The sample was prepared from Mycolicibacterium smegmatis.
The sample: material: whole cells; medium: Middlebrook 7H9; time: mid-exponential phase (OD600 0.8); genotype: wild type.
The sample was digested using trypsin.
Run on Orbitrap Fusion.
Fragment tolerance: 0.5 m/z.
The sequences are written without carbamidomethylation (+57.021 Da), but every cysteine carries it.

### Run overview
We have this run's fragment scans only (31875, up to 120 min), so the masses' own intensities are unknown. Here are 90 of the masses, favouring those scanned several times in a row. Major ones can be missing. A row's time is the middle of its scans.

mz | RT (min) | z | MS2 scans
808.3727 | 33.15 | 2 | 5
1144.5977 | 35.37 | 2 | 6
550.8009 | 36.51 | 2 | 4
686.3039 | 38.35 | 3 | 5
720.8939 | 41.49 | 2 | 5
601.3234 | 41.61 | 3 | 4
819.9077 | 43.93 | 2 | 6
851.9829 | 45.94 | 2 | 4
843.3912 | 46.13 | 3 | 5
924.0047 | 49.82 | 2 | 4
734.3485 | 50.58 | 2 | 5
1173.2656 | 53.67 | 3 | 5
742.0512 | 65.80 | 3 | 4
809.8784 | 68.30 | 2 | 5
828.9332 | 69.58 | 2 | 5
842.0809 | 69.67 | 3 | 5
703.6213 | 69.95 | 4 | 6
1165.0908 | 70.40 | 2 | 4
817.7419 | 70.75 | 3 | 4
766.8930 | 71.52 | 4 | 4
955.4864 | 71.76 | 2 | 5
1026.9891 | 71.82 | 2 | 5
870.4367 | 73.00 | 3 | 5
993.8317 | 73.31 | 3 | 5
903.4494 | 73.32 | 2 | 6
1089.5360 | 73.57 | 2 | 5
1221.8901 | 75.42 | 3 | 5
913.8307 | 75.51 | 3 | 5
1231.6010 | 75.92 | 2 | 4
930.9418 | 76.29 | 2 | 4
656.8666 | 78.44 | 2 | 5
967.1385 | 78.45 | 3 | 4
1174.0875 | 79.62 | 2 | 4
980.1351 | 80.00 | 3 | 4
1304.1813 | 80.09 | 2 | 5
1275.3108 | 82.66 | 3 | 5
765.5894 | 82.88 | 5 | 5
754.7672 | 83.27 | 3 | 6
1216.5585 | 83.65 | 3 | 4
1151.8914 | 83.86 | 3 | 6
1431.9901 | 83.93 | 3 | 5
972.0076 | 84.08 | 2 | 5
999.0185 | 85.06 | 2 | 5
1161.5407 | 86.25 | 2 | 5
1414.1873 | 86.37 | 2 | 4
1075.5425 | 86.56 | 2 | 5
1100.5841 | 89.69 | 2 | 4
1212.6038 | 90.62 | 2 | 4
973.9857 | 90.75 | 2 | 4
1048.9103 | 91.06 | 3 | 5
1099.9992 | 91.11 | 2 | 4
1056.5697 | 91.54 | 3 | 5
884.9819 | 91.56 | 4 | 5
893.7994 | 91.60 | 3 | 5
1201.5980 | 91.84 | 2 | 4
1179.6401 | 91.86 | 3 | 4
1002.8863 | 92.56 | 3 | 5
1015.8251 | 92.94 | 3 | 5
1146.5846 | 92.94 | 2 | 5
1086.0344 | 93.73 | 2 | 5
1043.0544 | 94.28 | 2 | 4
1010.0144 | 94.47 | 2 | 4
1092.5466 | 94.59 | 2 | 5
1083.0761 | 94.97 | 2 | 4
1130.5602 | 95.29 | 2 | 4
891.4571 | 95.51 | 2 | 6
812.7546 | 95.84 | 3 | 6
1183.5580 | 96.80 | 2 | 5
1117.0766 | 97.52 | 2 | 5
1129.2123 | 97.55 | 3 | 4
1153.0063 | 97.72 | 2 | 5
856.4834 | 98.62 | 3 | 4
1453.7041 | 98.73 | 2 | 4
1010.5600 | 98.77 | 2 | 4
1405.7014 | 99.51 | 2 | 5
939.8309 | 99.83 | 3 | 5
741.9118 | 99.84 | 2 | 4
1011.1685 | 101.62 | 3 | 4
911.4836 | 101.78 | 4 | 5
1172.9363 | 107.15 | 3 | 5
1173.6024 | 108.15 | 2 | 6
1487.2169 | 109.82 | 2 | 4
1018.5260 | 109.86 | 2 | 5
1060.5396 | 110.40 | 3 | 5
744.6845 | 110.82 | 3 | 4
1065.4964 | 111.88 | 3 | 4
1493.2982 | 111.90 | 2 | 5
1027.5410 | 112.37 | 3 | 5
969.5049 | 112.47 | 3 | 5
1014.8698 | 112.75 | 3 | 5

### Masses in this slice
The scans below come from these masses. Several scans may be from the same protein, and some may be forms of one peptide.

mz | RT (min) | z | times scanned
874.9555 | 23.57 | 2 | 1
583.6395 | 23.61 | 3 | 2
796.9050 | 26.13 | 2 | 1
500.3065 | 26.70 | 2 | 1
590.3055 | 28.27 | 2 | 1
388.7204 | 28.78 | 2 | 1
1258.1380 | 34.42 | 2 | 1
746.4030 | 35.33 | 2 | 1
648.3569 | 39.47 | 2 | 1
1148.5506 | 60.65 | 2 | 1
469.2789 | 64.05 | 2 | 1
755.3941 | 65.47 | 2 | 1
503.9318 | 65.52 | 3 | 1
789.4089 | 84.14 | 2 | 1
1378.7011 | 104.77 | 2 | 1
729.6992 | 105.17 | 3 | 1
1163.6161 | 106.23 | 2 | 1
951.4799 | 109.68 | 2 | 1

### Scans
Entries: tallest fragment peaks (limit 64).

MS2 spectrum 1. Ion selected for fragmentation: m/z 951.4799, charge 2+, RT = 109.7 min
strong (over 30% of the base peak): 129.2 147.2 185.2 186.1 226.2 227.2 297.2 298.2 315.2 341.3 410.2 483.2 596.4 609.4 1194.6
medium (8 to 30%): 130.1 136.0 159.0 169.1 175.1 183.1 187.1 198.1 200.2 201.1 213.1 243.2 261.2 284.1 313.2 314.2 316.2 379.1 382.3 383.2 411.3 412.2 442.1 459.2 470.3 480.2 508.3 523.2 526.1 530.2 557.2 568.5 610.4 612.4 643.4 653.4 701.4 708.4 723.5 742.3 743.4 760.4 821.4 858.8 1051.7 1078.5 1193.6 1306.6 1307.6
Assignments: [(129.2, "y1-H2O"), (147.2, "y1"), (159.0, "a2"), (169.1, "b2-H2O"), (187.1, "b2"), (284.1, "b3"), (379.1, "y3"), (412.2, "b4"), (483.2, "b5"), (508.3, "y4"), (596.4, "b6"), (609.4, "y5"), (610.4, "y5 M+1"), (708.4, "y6"), (821.4, "y7"), (858.8, "y16(2+)"), (1078.5, "y10"), (1193.6, "y11"), (1194.6, "b12"), (1306.6, "y12")]
Proposed peptide: DAPQALIDAADLVTEMTK (near certain, 99%)
Source protein: Cob(I)alamin adenosyltransferase (cobO, A0QVL5)

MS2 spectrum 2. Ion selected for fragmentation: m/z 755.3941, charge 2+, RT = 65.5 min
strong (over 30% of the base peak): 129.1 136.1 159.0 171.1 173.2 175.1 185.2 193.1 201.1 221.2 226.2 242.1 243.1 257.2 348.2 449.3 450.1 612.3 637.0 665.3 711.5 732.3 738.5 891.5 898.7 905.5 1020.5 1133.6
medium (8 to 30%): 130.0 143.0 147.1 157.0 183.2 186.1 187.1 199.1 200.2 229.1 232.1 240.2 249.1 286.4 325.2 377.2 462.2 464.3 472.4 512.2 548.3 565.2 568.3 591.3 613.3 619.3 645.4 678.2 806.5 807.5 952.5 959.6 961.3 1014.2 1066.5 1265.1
Assignments: [(136.1, "imm Y"), (157.0, "y1-H2O"), (175.1, "y1"), (193.1, "a2"), (221.2, "b2"), (232.1, "y2"), (377.2, "b3"), (591.3, "a5"), (619.3, "b5"), (645.4, "y11(2+)"), (806.5, "b7-NH3"), (891.5, "y8"), (952.5, "b8"), (1020.5, "y9"), (1066.5, "b9"), (1133.6, "y10")]
Proposed peptide: GYRLEGFENVLGR (near certain, 99%)
Source protein: Acetyltransferase, GNAT family (MSMEI_0973, I7FF19)

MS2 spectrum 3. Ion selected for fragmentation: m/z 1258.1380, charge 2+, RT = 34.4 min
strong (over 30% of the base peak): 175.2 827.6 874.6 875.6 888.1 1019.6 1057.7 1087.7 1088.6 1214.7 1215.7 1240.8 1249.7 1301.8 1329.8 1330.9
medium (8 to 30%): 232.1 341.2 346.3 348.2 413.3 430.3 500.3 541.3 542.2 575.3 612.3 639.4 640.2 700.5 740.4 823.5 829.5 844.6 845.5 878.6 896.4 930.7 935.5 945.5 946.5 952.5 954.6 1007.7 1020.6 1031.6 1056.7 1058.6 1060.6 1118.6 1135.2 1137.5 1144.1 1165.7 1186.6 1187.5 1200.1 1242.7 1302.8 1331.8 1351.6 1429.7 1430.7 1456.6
Assignments: [(175.2, "y1"), (341.2, "b3"), (413.3, "y3"), (541.3, "b5"), (612.3, "b6"), (639.4, "y5"), (640.2, "y5 M+1"), (740.4, "y6"), (823.5, "y7-H2O"), (878.6, "b8"), (888.1, "y16(2+)"), (952.5, "y17(2+)"), (954.6, "y8"), (1019.6, "b10-NH3"), (1020.6, "b10-NH3 M+1"), (1031.6, "y19(2+)"), (1214.7, "y10"), (1215.7, "y10 M+1"), (1301.8, "b13"), (1302.8, "b13 M+1"), (1351.6, "y11")]
Proposed peptide: VLQLSAEHSAGAHPYLTTPEHTR (near certain, 99%)
Source protein: Luciferase-like domain-containing protein (MSMEG_1514, A0QSK8)

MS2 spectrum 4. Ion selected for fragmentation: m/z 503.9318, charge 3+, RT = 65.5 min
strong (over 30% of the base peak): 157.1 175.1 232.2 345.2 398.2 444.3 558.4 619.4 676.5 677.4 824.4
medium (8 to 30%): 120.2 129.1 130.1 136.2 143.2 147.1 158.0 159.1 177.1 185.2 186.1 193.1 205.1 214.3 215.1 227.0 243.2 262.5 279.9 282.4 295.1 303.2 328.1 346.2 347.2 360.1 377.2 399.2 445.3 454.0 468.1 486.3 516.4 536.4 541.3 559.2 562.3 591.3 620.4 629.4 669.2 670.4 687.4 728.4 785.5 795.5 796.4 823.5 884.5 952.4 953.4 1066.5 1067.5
The same neutral mass as scan 2, at another charge and at about the same time. Shared peaks include scan 2's b3, b5, b8, b9, y1 and y2.
Assignments: [(120.2, "imm F"), (136.2, "imm Y"), (157.1, "y1-H2O"), (175.1, "y1"), (193.1, "a2"), (215.1, "y2-NH3"), (232.2, "y2"), (279.9, "y5(2+)"), (345.2, "y3"), (377.2, "b3"), (444.3, "y4"), (541.3, "y5-NH3"), (558.4, "y5"), (559.2, "y5 M+1"), (619.4, "b5"), (620.4, "b5 M+1"), (670.4, "y6-NH3"), (676.5, "b6"), (687.4, "y6"), (823.5, "b7"), (952.4, "b8"), (953.4, "b8 M+1"), (1066.5, "b9"), (1067.5, "b9 M+1")]
Proposed peptide: GYRLEGFENVLGR (near certain, 99%)
Source protein: Acetyltransferase, GNAT family (MSMEI_0973, I7FF19)

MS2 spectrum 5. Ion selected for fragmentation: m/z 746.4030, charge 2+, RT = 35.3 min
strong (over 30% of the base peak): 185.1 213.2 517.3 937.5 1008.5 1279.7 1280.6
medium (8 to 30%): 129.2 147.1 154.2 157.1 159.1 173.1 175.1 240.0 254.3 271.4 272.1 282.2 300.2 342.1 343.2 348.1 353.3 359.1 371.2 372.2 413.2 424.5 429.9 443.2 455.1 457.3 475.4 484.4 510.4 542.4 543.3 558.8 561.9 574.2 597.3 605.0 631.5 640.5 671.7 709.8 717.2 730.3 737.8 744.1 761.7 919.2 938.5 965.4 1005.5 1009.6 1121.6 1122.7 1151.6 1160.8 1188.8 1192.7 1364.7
Assignments: [(129.2, "y1-H2O"), (147.1, "y1"), (185.1, "a2"), (213.2, "b2"), (272.1, "a3"), (282.2, "b3-H2O"), (300.2, "b3"), (343.2, "a4"), (353.3, "b4-H2O"), (371.2, "b4"), (484.4, "b5"), (640.5, "y12(2+)"), (937.5, "y8"), (938.5, "y8 M+1"), (1008.5, "y9"), (1009.6, "y9 M+1"), (1121.6, "y10"), (1122.7, "y10 M+1"), (1192.7, "y11"), (1279.7, "y12"), (1280.6, "y12 M+1")]
Proposed peptide: LVSAIAGGRPMYEK (very likely, 90%)
Source protein: Fatty acid synthase (MSMEI_4637, I7GCU8)

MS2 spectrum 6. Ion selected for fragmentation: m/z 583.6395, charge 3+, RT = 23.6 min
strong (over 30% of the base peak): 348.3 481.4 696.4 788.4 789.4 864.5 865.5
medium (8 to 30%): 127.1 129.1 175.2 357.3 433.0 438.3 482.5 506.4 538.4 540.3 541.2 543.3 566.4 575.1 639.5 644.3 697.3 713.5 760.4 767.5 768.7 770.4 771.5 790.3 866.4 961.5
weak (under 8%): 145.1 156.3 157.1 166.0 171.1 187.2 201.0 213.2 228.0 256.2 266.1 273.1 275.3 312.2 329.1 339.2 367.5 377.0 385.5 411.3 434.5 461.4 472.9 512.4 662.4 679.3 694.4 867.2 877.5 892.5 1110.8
Assignments: [(129.1, "a1"), (175.2, "y1"), (256.2, "b2"), (312.2, "y2"), (339.2, "b3-H2O"), (357.3, "b3"), (411.3, "y3"), (433.0, "y8(2+)"), (481.4, "y9(2+)"), (540.3, "y4"), (541.2, "y4 M+1"), (543.3, "b5"), (639.5, "y5"), (644.3, "b6"), (679.3, "y6-NH3"), (696.4, "y6"), (697.3, "y6 M+1"), (713.5, "b7-H2O"), (767.5, "y7"), (770.4, "b8-H2O"), (788.4, "b8"), (789.4, "b8 M+1"), (864.5, "y8"), (865.5, "y8 M+1"), (961.5, "y9")]
Proposed peptide: RVTGETSGPPAGVEVHR (near certain, 99%)
Source protein: Acetyltransferase, GNAT family (MSMEI_0973, I7FF19)

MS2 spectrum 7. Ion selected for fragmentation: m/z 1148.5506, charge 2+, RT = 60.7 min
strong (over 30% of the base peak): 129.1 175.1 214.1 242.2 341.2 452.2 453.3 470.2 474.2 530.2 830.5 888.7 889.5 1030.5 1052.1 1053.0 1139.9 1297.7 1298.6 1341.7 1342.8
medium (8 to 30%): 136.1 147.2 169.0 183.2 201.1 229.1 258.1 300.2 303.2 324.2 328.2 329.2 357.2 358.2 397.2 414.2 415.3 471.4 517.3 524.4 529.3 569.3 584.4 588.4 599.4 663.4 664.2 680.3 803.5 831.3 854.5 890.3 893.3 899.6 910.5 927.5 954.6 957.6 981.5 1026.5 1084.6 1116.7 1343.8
Assignments: [(175.1, "y1"), (214.1, "a2"), (242.2, "b2"), (303.2, "y3"), (324.2, "b3-NH3"), (341.2, "b3"), (414.2, "y4-H2O"), (415.3, "y4-NH3"), (452.2, "b4-H2O"), (453.3, "b4-NH3"), (470.2, "b4"), (569.3, "b5"), (680.3, "b6-H2O"), (830.5, "y8"), (831.3, "y8 M+1"), (981.5, "b9-H2O"), (1030.5, "y10"), (1084.6, "y21(2+)"), (1139.9, "p-H2O(2+)"), (1297.7, "y13"), (1298.6, "y13 M+1")]
Proposed peptide: QLVEVEGEDPAVAEPEATEAGR (very likely, 90%)
Source protein: Transcriptional regulator, LytR family (MSMEI_1781, I7FHF3)

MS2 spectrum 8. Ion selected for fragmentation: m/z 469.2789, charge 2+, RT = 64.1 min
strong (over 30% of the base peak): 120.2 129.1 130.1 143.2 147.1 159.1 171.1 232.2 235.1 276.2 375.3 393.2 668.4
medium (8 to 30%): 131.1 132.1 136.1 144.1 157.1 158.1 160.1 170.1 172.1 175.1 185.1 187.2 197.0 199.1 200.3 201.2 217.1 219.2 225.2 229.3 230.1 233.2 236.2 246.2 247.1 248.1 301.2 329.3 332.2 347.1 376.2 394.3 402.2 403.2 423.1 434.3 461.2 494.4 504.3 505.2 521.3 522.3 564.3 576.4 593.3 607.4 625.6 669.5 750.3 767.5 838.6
Assignments: [(120.2, "imm F"), (129.1, "y1-H2O"), (130.1, "y1-NH3"), (143.2, "a2"), (147.1, "y1"), (171.1, "b2"), (246.2, "y2"), (375.3, "y3-H2O"), (393.2, "y3"), (394.3, "y3 M+1"), (504.3, "y4-NH3"), (505.2, "y4-NH3 M+1"), (521.3, "y4"), (668.4, "y5"), (669.5, "y5 M+1"), (767.5, "y6"), (838.6, "y7")]
Proposed peptide: VAVFQFVK (near certain, 99%)
Source protein: Cob(I)alamin adenosyltransferase (cobO, A0QVL5)

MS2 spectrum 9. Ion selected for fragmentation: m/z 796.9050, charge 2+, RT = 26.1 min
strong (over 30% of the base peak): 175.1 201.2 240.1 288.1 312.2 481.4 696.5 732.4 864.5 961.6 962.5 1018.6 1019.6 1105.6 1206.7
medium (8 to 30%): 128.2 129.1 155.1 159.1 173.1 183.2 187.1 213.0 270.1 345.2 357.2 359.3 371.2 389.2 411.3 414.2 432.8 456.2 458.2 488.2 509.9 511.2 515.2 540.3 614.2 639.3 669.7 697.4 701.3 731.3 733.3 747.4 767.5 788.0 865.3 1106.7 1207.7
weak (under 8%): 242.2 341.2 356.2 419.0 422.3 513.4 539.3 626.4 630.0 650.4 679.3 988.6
Compared with scan 6, this peptide measures about 156.10 Da lighter. Recurring here: scan 6's y4, y5, y6, y7, y8, y8(2+), y9 and y9(2+). Moved by the same mass: that scan's b3 to 201.2 (b2 here), b6 to 488.2 (b5 here).
Assignments: [(173.1, "a2"), (175.1, "y1"), (183.2, "b2-H2O"), (201.2, "b2"), (240.1, "b3-H2O"), (312.2, "y2"), (359.3, "a4"), (411.3, "y3"), (432.8, "y8(2+)"), (481.4, "y9(2+)"), (488.2, "b5"), (509.9, "y10(2+)"), (540.3, "y4"), (639.3, "y5"), (679.3, "y6-NH3"), (696.5, "y6"), (697.4, "y6 M+1"), (747.4, "y15(2+)"), (767.5, "y7"), (788.0, "p-H2O(2+)"), (864.5, "y8"), (865.3, "y8 M+1"), (961.6, "y9"), (962.5, "y9 M+1"), (1018.6, "y10"), (1019.6, "y10 M+1"), (1105.6, "y11"), (1106.7, "y11 M+1"), (1206.7, "y12"), (1207.7, "y12 M+1")]
Proposed peptide: VTGETSGPPAGVEVHR (near certain, 99%)
Source protein: Acetyltransferase, GNAT family (MSMEI_0973, I7FF19)

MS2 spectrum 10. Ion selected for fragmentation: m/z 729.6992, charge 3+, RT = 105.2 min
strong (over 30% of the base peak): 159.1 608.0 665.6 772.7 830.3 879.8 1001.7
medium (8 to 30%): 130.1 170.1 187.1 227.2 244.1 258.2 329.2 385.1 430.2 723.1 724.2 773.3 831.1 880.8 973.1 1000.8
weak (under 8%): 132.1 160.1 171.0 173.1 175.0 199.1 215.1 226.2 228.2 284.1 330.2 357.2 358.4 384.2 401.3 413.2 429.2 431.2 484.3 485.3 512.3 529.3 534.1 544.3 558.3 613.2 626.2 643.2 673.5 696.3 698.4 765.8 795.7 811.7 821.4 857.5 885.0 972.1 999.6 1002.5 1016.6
Assignments: [(159.1, "imm W"), (175.0, "y1"), (215.1, "y2-NH3"), (226.2, "b2-H2O"), (244.1, "b2"), (329.2, "y3"), (430.2, "b3"), (485.3, "y4"), (529.3, "b4"), (558.3, "y10(2+)"), (608.0, "y11(2+)"), (626.2, "b5-H2O"), (665.6, "y12(2+)"), (723.1, "y13(2+)"), (772.7, "y14(2+)"), (830.3, "y15(2+)"), (879.8, "y16(2+)"), (1000.8, "y18(2+)"), (1016.6, "y9")]
Proposed peptide: WGWVDVDDVVSTLTERPGR (near certain, 99%)
Source protein: Cob(I)alamin adenosyltransferase (cobO, A0QVL5)

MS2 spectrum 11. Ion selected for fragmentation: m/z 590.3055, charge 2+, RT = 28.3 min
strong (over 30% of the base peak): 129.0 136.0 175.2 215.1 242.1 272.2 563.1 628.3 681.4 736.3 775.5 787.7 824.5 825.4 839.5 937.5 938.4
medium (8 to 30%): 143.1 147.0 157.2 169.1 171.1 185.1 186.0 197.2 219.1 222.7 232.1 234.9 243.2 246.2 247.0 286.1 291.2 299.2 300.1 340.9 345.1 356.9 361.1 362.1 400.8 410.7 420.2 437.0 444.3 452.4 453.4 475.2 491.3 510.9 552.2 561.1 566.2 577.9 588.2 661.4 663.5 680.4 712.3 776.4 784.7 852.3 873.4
Assignments: [(129.0, "b2"), (147.0, "y1"), (242.1, "b3"), (291.2, "y3"), (420.2, "y8(2+)"), (491.3, "y5"), (839.5, "y8"), (938.4, "y9")]
Proposed peptide: GAIVNM[Oxidation]SSISGK (near certain, 99%)
Source protein: 3-oxoacyl-acyl-carrier protein reductase fabG2 (fabG2, I7G7I4)

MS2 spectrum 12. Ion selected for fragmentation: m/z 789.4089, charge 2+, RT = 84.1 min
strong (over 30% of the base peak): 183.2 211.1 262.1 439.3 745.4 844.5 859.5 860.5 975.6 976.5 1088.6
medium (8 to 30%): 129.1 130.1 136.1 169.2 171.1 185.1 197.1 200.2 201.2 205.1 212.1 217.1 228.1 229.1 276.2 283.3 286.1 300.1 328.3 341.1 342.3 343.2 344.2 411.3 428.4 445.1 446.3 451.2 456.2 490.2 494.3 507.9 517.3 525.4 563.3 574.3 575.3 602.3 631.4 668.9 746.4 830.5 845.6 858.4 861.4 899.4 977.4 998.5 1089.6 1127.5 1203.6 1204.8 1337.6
Assignments: [(205.1, "b2"), (262.1, "b3"), (276.2, "y2"), (446.3, "y4"), (490.2, "b5"), (517.3, "y5"), (602.3, "y11(2+)"), (631.4, "y6"), (745.4, "y7"), (746.4, "y7 M+1"), (844.5, "y8"), (845.6, "y8 M+1"), (975.6, "y9"), (976.5, "y9 M+1"), (1088.6, "y10"), (1089.6, "y10 M+1"), (1203.6, "y11"), (1204.8, "y11 M+1")]
Proposed peptide: FGGLDIMVNNAGITR (near certain, 99%)
Source protein: 3-oxoacyl-acyl-carrier protein reductase fabG2 (fabG2, I7G7I4)

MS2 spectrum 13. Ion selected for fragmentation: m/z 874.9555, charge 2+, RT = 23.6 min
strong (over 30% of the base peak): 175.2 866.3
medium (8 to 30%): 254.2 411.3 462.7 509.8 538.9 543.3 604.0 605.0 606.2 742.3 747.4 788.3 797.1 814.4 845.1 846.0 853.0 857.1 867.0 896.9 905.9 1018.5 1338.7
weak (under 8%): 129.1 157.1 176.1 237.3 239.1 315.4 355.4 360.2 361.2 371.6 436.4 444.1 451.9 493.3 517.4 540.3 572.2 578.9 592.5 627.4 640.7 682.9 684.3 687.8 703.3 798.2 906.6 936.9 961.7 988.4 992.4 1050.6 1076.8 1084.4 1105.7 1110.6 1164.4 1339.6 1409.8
The same neutral mass as scan 6, in a different charge state and at about the same time. Recurring here: scan 6's b5, y1, y3 and y4.
Assignments: [(129.1, "a1"), (157.1, "y1-H2O"), (175.2, "y1"), (239.1, "b2-NH3"), (411.3, "y3"), (509.8, "y10(2+)"), (540.3, "y4"), (543.3, "b5"), (604.0, "y12(2+)"), (627.4, "b6-NH3"), (747.4, "y15(2+)"), (797.1, "y16(2+)"), (866.3, "p-H2O(2+)"), (1018.5, "y10"), (1105.7, "y11"), (1110.6, "b12"), (1338.7, "b14"), (1339.6, "b14 M+1"), (1409.8, "a15")]
Proposed peptide: RVTGETSGPPAGVEVHR (near certain, 99%)
Source protein: Acetyltransferase, GNAT family (MSMEI_0973, I7FF19)

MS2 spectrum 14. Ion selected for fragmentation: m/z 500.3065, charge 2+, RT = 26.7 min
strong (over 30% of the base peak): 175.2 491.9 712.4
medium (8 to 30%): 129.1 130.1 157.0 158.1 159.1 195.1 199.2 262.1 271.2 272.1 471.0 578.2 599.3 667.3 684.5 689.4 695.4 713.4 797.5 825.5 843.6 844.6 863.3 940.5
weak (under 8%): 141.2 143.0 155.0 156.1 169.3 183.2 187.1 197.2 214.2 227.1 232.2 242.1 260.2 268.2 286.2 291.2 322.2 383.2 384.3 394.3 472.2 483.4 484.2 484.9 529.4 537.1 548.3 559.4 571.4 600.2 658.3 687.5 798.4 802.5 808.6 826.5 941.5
Assignments: [(129.1, "a1"), (157.0, "y1-H2O"), (175.2, "y1"), (197.2, "b2-NH3"), (214.2, "b2"), (271.2, "y2-NH3 or y5-H2O(2+)"), (383.2, "y3-H2O"), (384.3, "y3-NH3"), (559.4, "y5"), (571.4, "a6"), (599.3, "b6"), (600.2, "b6 M+1"), (684.5, "a7"), (687.5, "y6"), (695.4, "b7-NH3"), (712.4, "b7"), (713.4, "b7 M+1"), (797.5, "a8"), (825.5, "b8"), (843.6, "y8"), (844.6, "y8 M+1")]
Proposed peptide: RGVQSALLR (near certain, 99%)
Source protein: Acetyltransferase, GNAT family (MSMEI_0973, I7FF19)

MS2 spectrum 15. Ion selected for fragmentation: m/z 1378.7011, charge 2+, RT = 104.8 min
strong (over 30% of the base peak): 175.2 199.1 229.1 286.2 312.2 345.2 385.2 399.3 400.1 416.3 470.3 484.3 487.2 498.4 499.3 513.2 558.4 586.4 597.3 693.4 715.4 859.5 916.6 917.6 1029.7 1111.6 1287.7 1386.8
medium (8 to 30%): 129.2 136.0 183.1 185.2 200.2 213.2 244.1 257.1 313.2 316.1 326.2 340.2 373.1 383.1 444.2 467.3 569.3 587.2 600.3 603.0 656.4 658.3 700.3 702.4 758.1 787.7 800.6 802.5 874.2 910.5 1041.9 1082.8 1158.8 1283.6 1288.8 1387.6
Assignments: [(175.2, "y1"), (199.1, "b2"), (257.1, "y2-NH3"), (312.2, "b3"), (345.2, "y3"), (399.3, "y4-NH3"), (416.3, "y4"), (467.3, "b5-NH3"), (484.3, "b5"), (487.2, "y5"), (569.3, "y6-NH3 or a6"), (586.4, "y6"), (587.2, "y6 M+1"), (597.3, "b6"), (693.4, "b7-H2O"), (715.4, "y7"), (802.5, "y8"), (859.5, "y9"), (910.5, "b9-NH3"), (916.6, "y10"), (917.6, "y10 M+1"), (1029.7, "y11"), (1158.8, "y12"), (1287.7, "y13"), (1288.8, "y13 M+1"), (1386.8, "y14"), (1387.6, "y14 M+1")]
Proposed peptide: VVLGDLNSEATEAAVEELGGSEVAAAVR (near certain, 99%)
Source protein: 3-oxoacyl-acyl-carrier protein reductase fabG2 (fabG2, I7G7I4)

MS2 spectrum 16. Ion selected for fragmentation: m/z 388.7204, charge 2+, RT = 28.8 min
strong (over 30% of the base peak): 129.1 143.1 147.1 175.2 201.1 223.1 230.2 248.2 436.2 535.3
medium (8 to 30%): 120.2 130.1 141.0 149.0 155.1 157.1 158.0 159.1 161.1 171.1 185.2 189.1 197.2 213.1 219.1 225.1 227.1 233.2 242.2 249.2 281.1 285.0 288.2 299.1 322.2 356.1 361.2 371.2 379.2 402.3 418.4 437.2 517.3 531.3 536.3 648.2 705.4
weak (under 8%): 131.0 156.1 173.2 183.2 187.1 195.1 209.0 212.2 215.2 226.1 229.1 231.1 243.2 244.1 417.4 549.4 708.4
Assignments: [(129.1, "b2"), (147.1, "y1"), (230.2, "y2-H2O"), (242.2, "b3"), (248.2, "y2"), (361.2, "y3-H2O"), (379.2, "y3"), (436.2, "y4"), (437.2, "y4 M+1"), (517.3, "y5-H2O"), (535.3, "y5"), (536.3, "y5 M+1"), (705.4, "y7")]
Proposed peptide: AGIVGMTK (near certain, 99%)
Source protein: 3-oxoacyl-acyl-carrier protein reductase fabG2 (fabG2, I7G7I4)

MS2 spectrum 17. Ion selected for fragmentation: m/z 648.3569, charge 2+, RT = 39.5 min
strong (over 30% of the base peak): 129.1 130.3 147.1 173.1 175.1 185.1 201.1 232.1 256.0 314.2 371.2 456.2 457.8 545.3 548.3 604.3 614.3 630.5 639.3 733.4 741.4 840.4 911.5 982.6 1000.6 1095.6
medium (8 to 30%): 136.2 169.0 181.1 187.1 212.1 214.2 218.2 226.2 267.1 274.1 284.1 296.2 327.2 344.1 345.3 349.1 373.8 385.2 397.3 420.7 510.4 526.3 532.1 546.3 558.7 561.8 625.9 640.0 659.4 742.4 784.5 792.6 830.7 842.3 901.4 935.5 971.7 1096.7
Assignments: [(173.1, "a2"), (175.1, "y1"), (201.1, "b2"), (214.2, "y2-H2O"), (232.1, "y2"), (296.2, "b3-H2O"), (314.2, "b3"), (371.2, "y7(2+)"), (385.2, "b4"), (420.7, "y8(2+)"), (456.2, "b5 or y9(2+)"), (548.3, "y11(2+)"), (604.3, "y6"), (639.3, "p-H2O(2+)"), (741.4, "y7"), (742.4, "y7 M+1"), (840.4, "y8"), (911.5, "y9"), (982.6, "y10"), (1095.6, "y11"), (1096.7, "y11 M+1")]
Proposed peptide: SILAAVHGTVDGR (near certain, 99%)
Source protein: Long-chain-fatty-acid--CoA ligase FadD13 (MSMEI_3608, I7GA92)

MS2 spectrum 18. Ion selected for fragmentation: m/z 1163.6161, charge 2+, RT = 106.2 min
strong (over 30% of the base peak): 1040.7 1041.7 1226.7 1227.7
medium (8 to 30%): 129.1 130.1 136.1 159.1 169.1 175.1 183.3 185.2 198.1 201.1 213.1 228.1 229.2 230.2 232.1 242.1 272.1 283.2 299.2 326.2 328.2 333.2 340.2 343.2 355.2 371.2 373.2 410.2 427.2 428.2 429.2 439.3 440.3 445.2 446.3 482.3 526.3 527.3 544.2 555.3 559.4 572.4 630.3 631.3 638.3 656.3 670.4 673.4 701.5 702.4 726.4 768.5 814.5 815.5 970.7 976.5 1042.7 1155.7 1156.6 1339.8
Assignments: [(175.1, "y1"), (198.1, "b3-H2O"), (232.1, "y2"), (299.2, "b4-H2O"), (333.2, "y3"), (427.2, "b5-H2O"), (428.2, "b5-NH3"), (445.2, "b5"), (446.3, "y4"), (526.3, "b6-H2O"), (544.2, "b6"), (559.4, "y5"), (630.3, "y6"), (656.3, "b7-NH3"), (670.4, "y13(2+)"), (673.4, "b7"), (701.5, "y7"), (814.5, "y8"), (1040.7, "y10"), (1041.7, "y10 M+1"), (1155.7, "y11"), (1156.6, "y11 M+1"), (1226.7, "y12"), (1227.7, "y12 M+1"), (1339.8, "y13")]
Proposed peptide: GSATQVELSNLADPEIAALLTGR (near certain, 99%)
Source protein: Acetyltransferase, GNAT family (MSMEI_0973, I7FF19)

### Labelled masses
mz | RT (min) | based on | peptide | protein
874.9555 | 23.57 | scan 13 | RVTGETSGPPAGVEVHR | Acetyltransferase, GNAT family (I7FF19)
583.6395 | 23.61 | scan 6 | RVTGETSGPPAGVEVHR | Acetyltransferase, GNAT family (I7FF19)
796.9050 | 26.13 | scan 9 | VTGETSGPPAGVEVHR | Acetyltransferase, GNAT family (I7FF19)
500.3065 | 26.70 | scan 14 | RGVQSALLR | Acetyltransferase, GNAT family (I7FF19)
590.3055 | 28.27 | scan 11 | GAIVNM[Oxidation]SSISGK | fabG2
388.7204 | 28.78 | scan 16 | AGIVGMTK | fabG2
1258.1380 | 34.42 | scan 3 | VLQLSAEHSAGAHPYLTTPEHTR | Luciferase-like domain-containing protein (A0QSK8)
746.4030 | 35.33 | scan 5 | LVSAIAGGRPMYEK | Fatty acid synthase (I7GCU8)
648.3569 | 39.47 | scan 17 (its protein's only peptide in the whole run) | SILAAVHGTVDGR | Long-chain-fatty-acid--CoA ligase FadD13 (I7GA92) (rests on one peptide)
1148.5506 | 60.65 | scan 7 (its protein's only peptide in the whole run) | QLVEVEGEDPAVAEPEATEAGR | Transcriptional regulator, LytR family (I7FHF3) (rests on one peptide)
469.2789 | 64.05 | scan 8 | VAVFQFVK | cobO
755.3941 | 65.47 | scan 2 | GYRLEGFENVLGR | Acetyltransferase, GNAT family (I7FF19)
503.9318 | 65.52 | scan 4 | GYRLEGFENVLGR | Acetyltransferase, GNAT family (I7FF19)
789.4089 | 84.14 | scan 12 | FGGLDIMVNNAGITR | fabG2
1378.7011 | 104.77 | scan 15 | VVLGDLNSEATEAAVEELGGSEVAAAVR | fabG2
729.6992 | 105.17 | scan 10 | WGWVDVDDVVSTLTERPGR | cobO
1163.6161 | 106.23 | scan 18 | GSATQVELSNLADPEIAALLTGR | Acetyltransferase, GNAT family (I7FF19)
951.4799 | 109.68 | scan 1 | DAPQALIDAADLVTEMTK | cobO

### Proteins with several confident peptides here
- Scans 1, 8 and 10: 3 peptides of Cob(I)alamin adenosyltransferase (cobO, A0QVL5). These scans cover residues 46-53, 136-154 and 163-180 of its 197 residues.
- Scans 2, 4, 6, 9, 13, 14 and 18: 5 peptides of Acetyltransferase, GNAT family (MSMEI_0973, I7FF19). These scans cover residues 93-145 and 229-237 of its 285 residues.
- Scans 11, 12, 15 and 16: 4 peptides of 3-oxoacyl-acyl-carrier protein reductase fabG2 (fabG2, I7G7I4). These scans cover residues 33-60, 80-94, 134-145 and 159-166 of its 246 residues.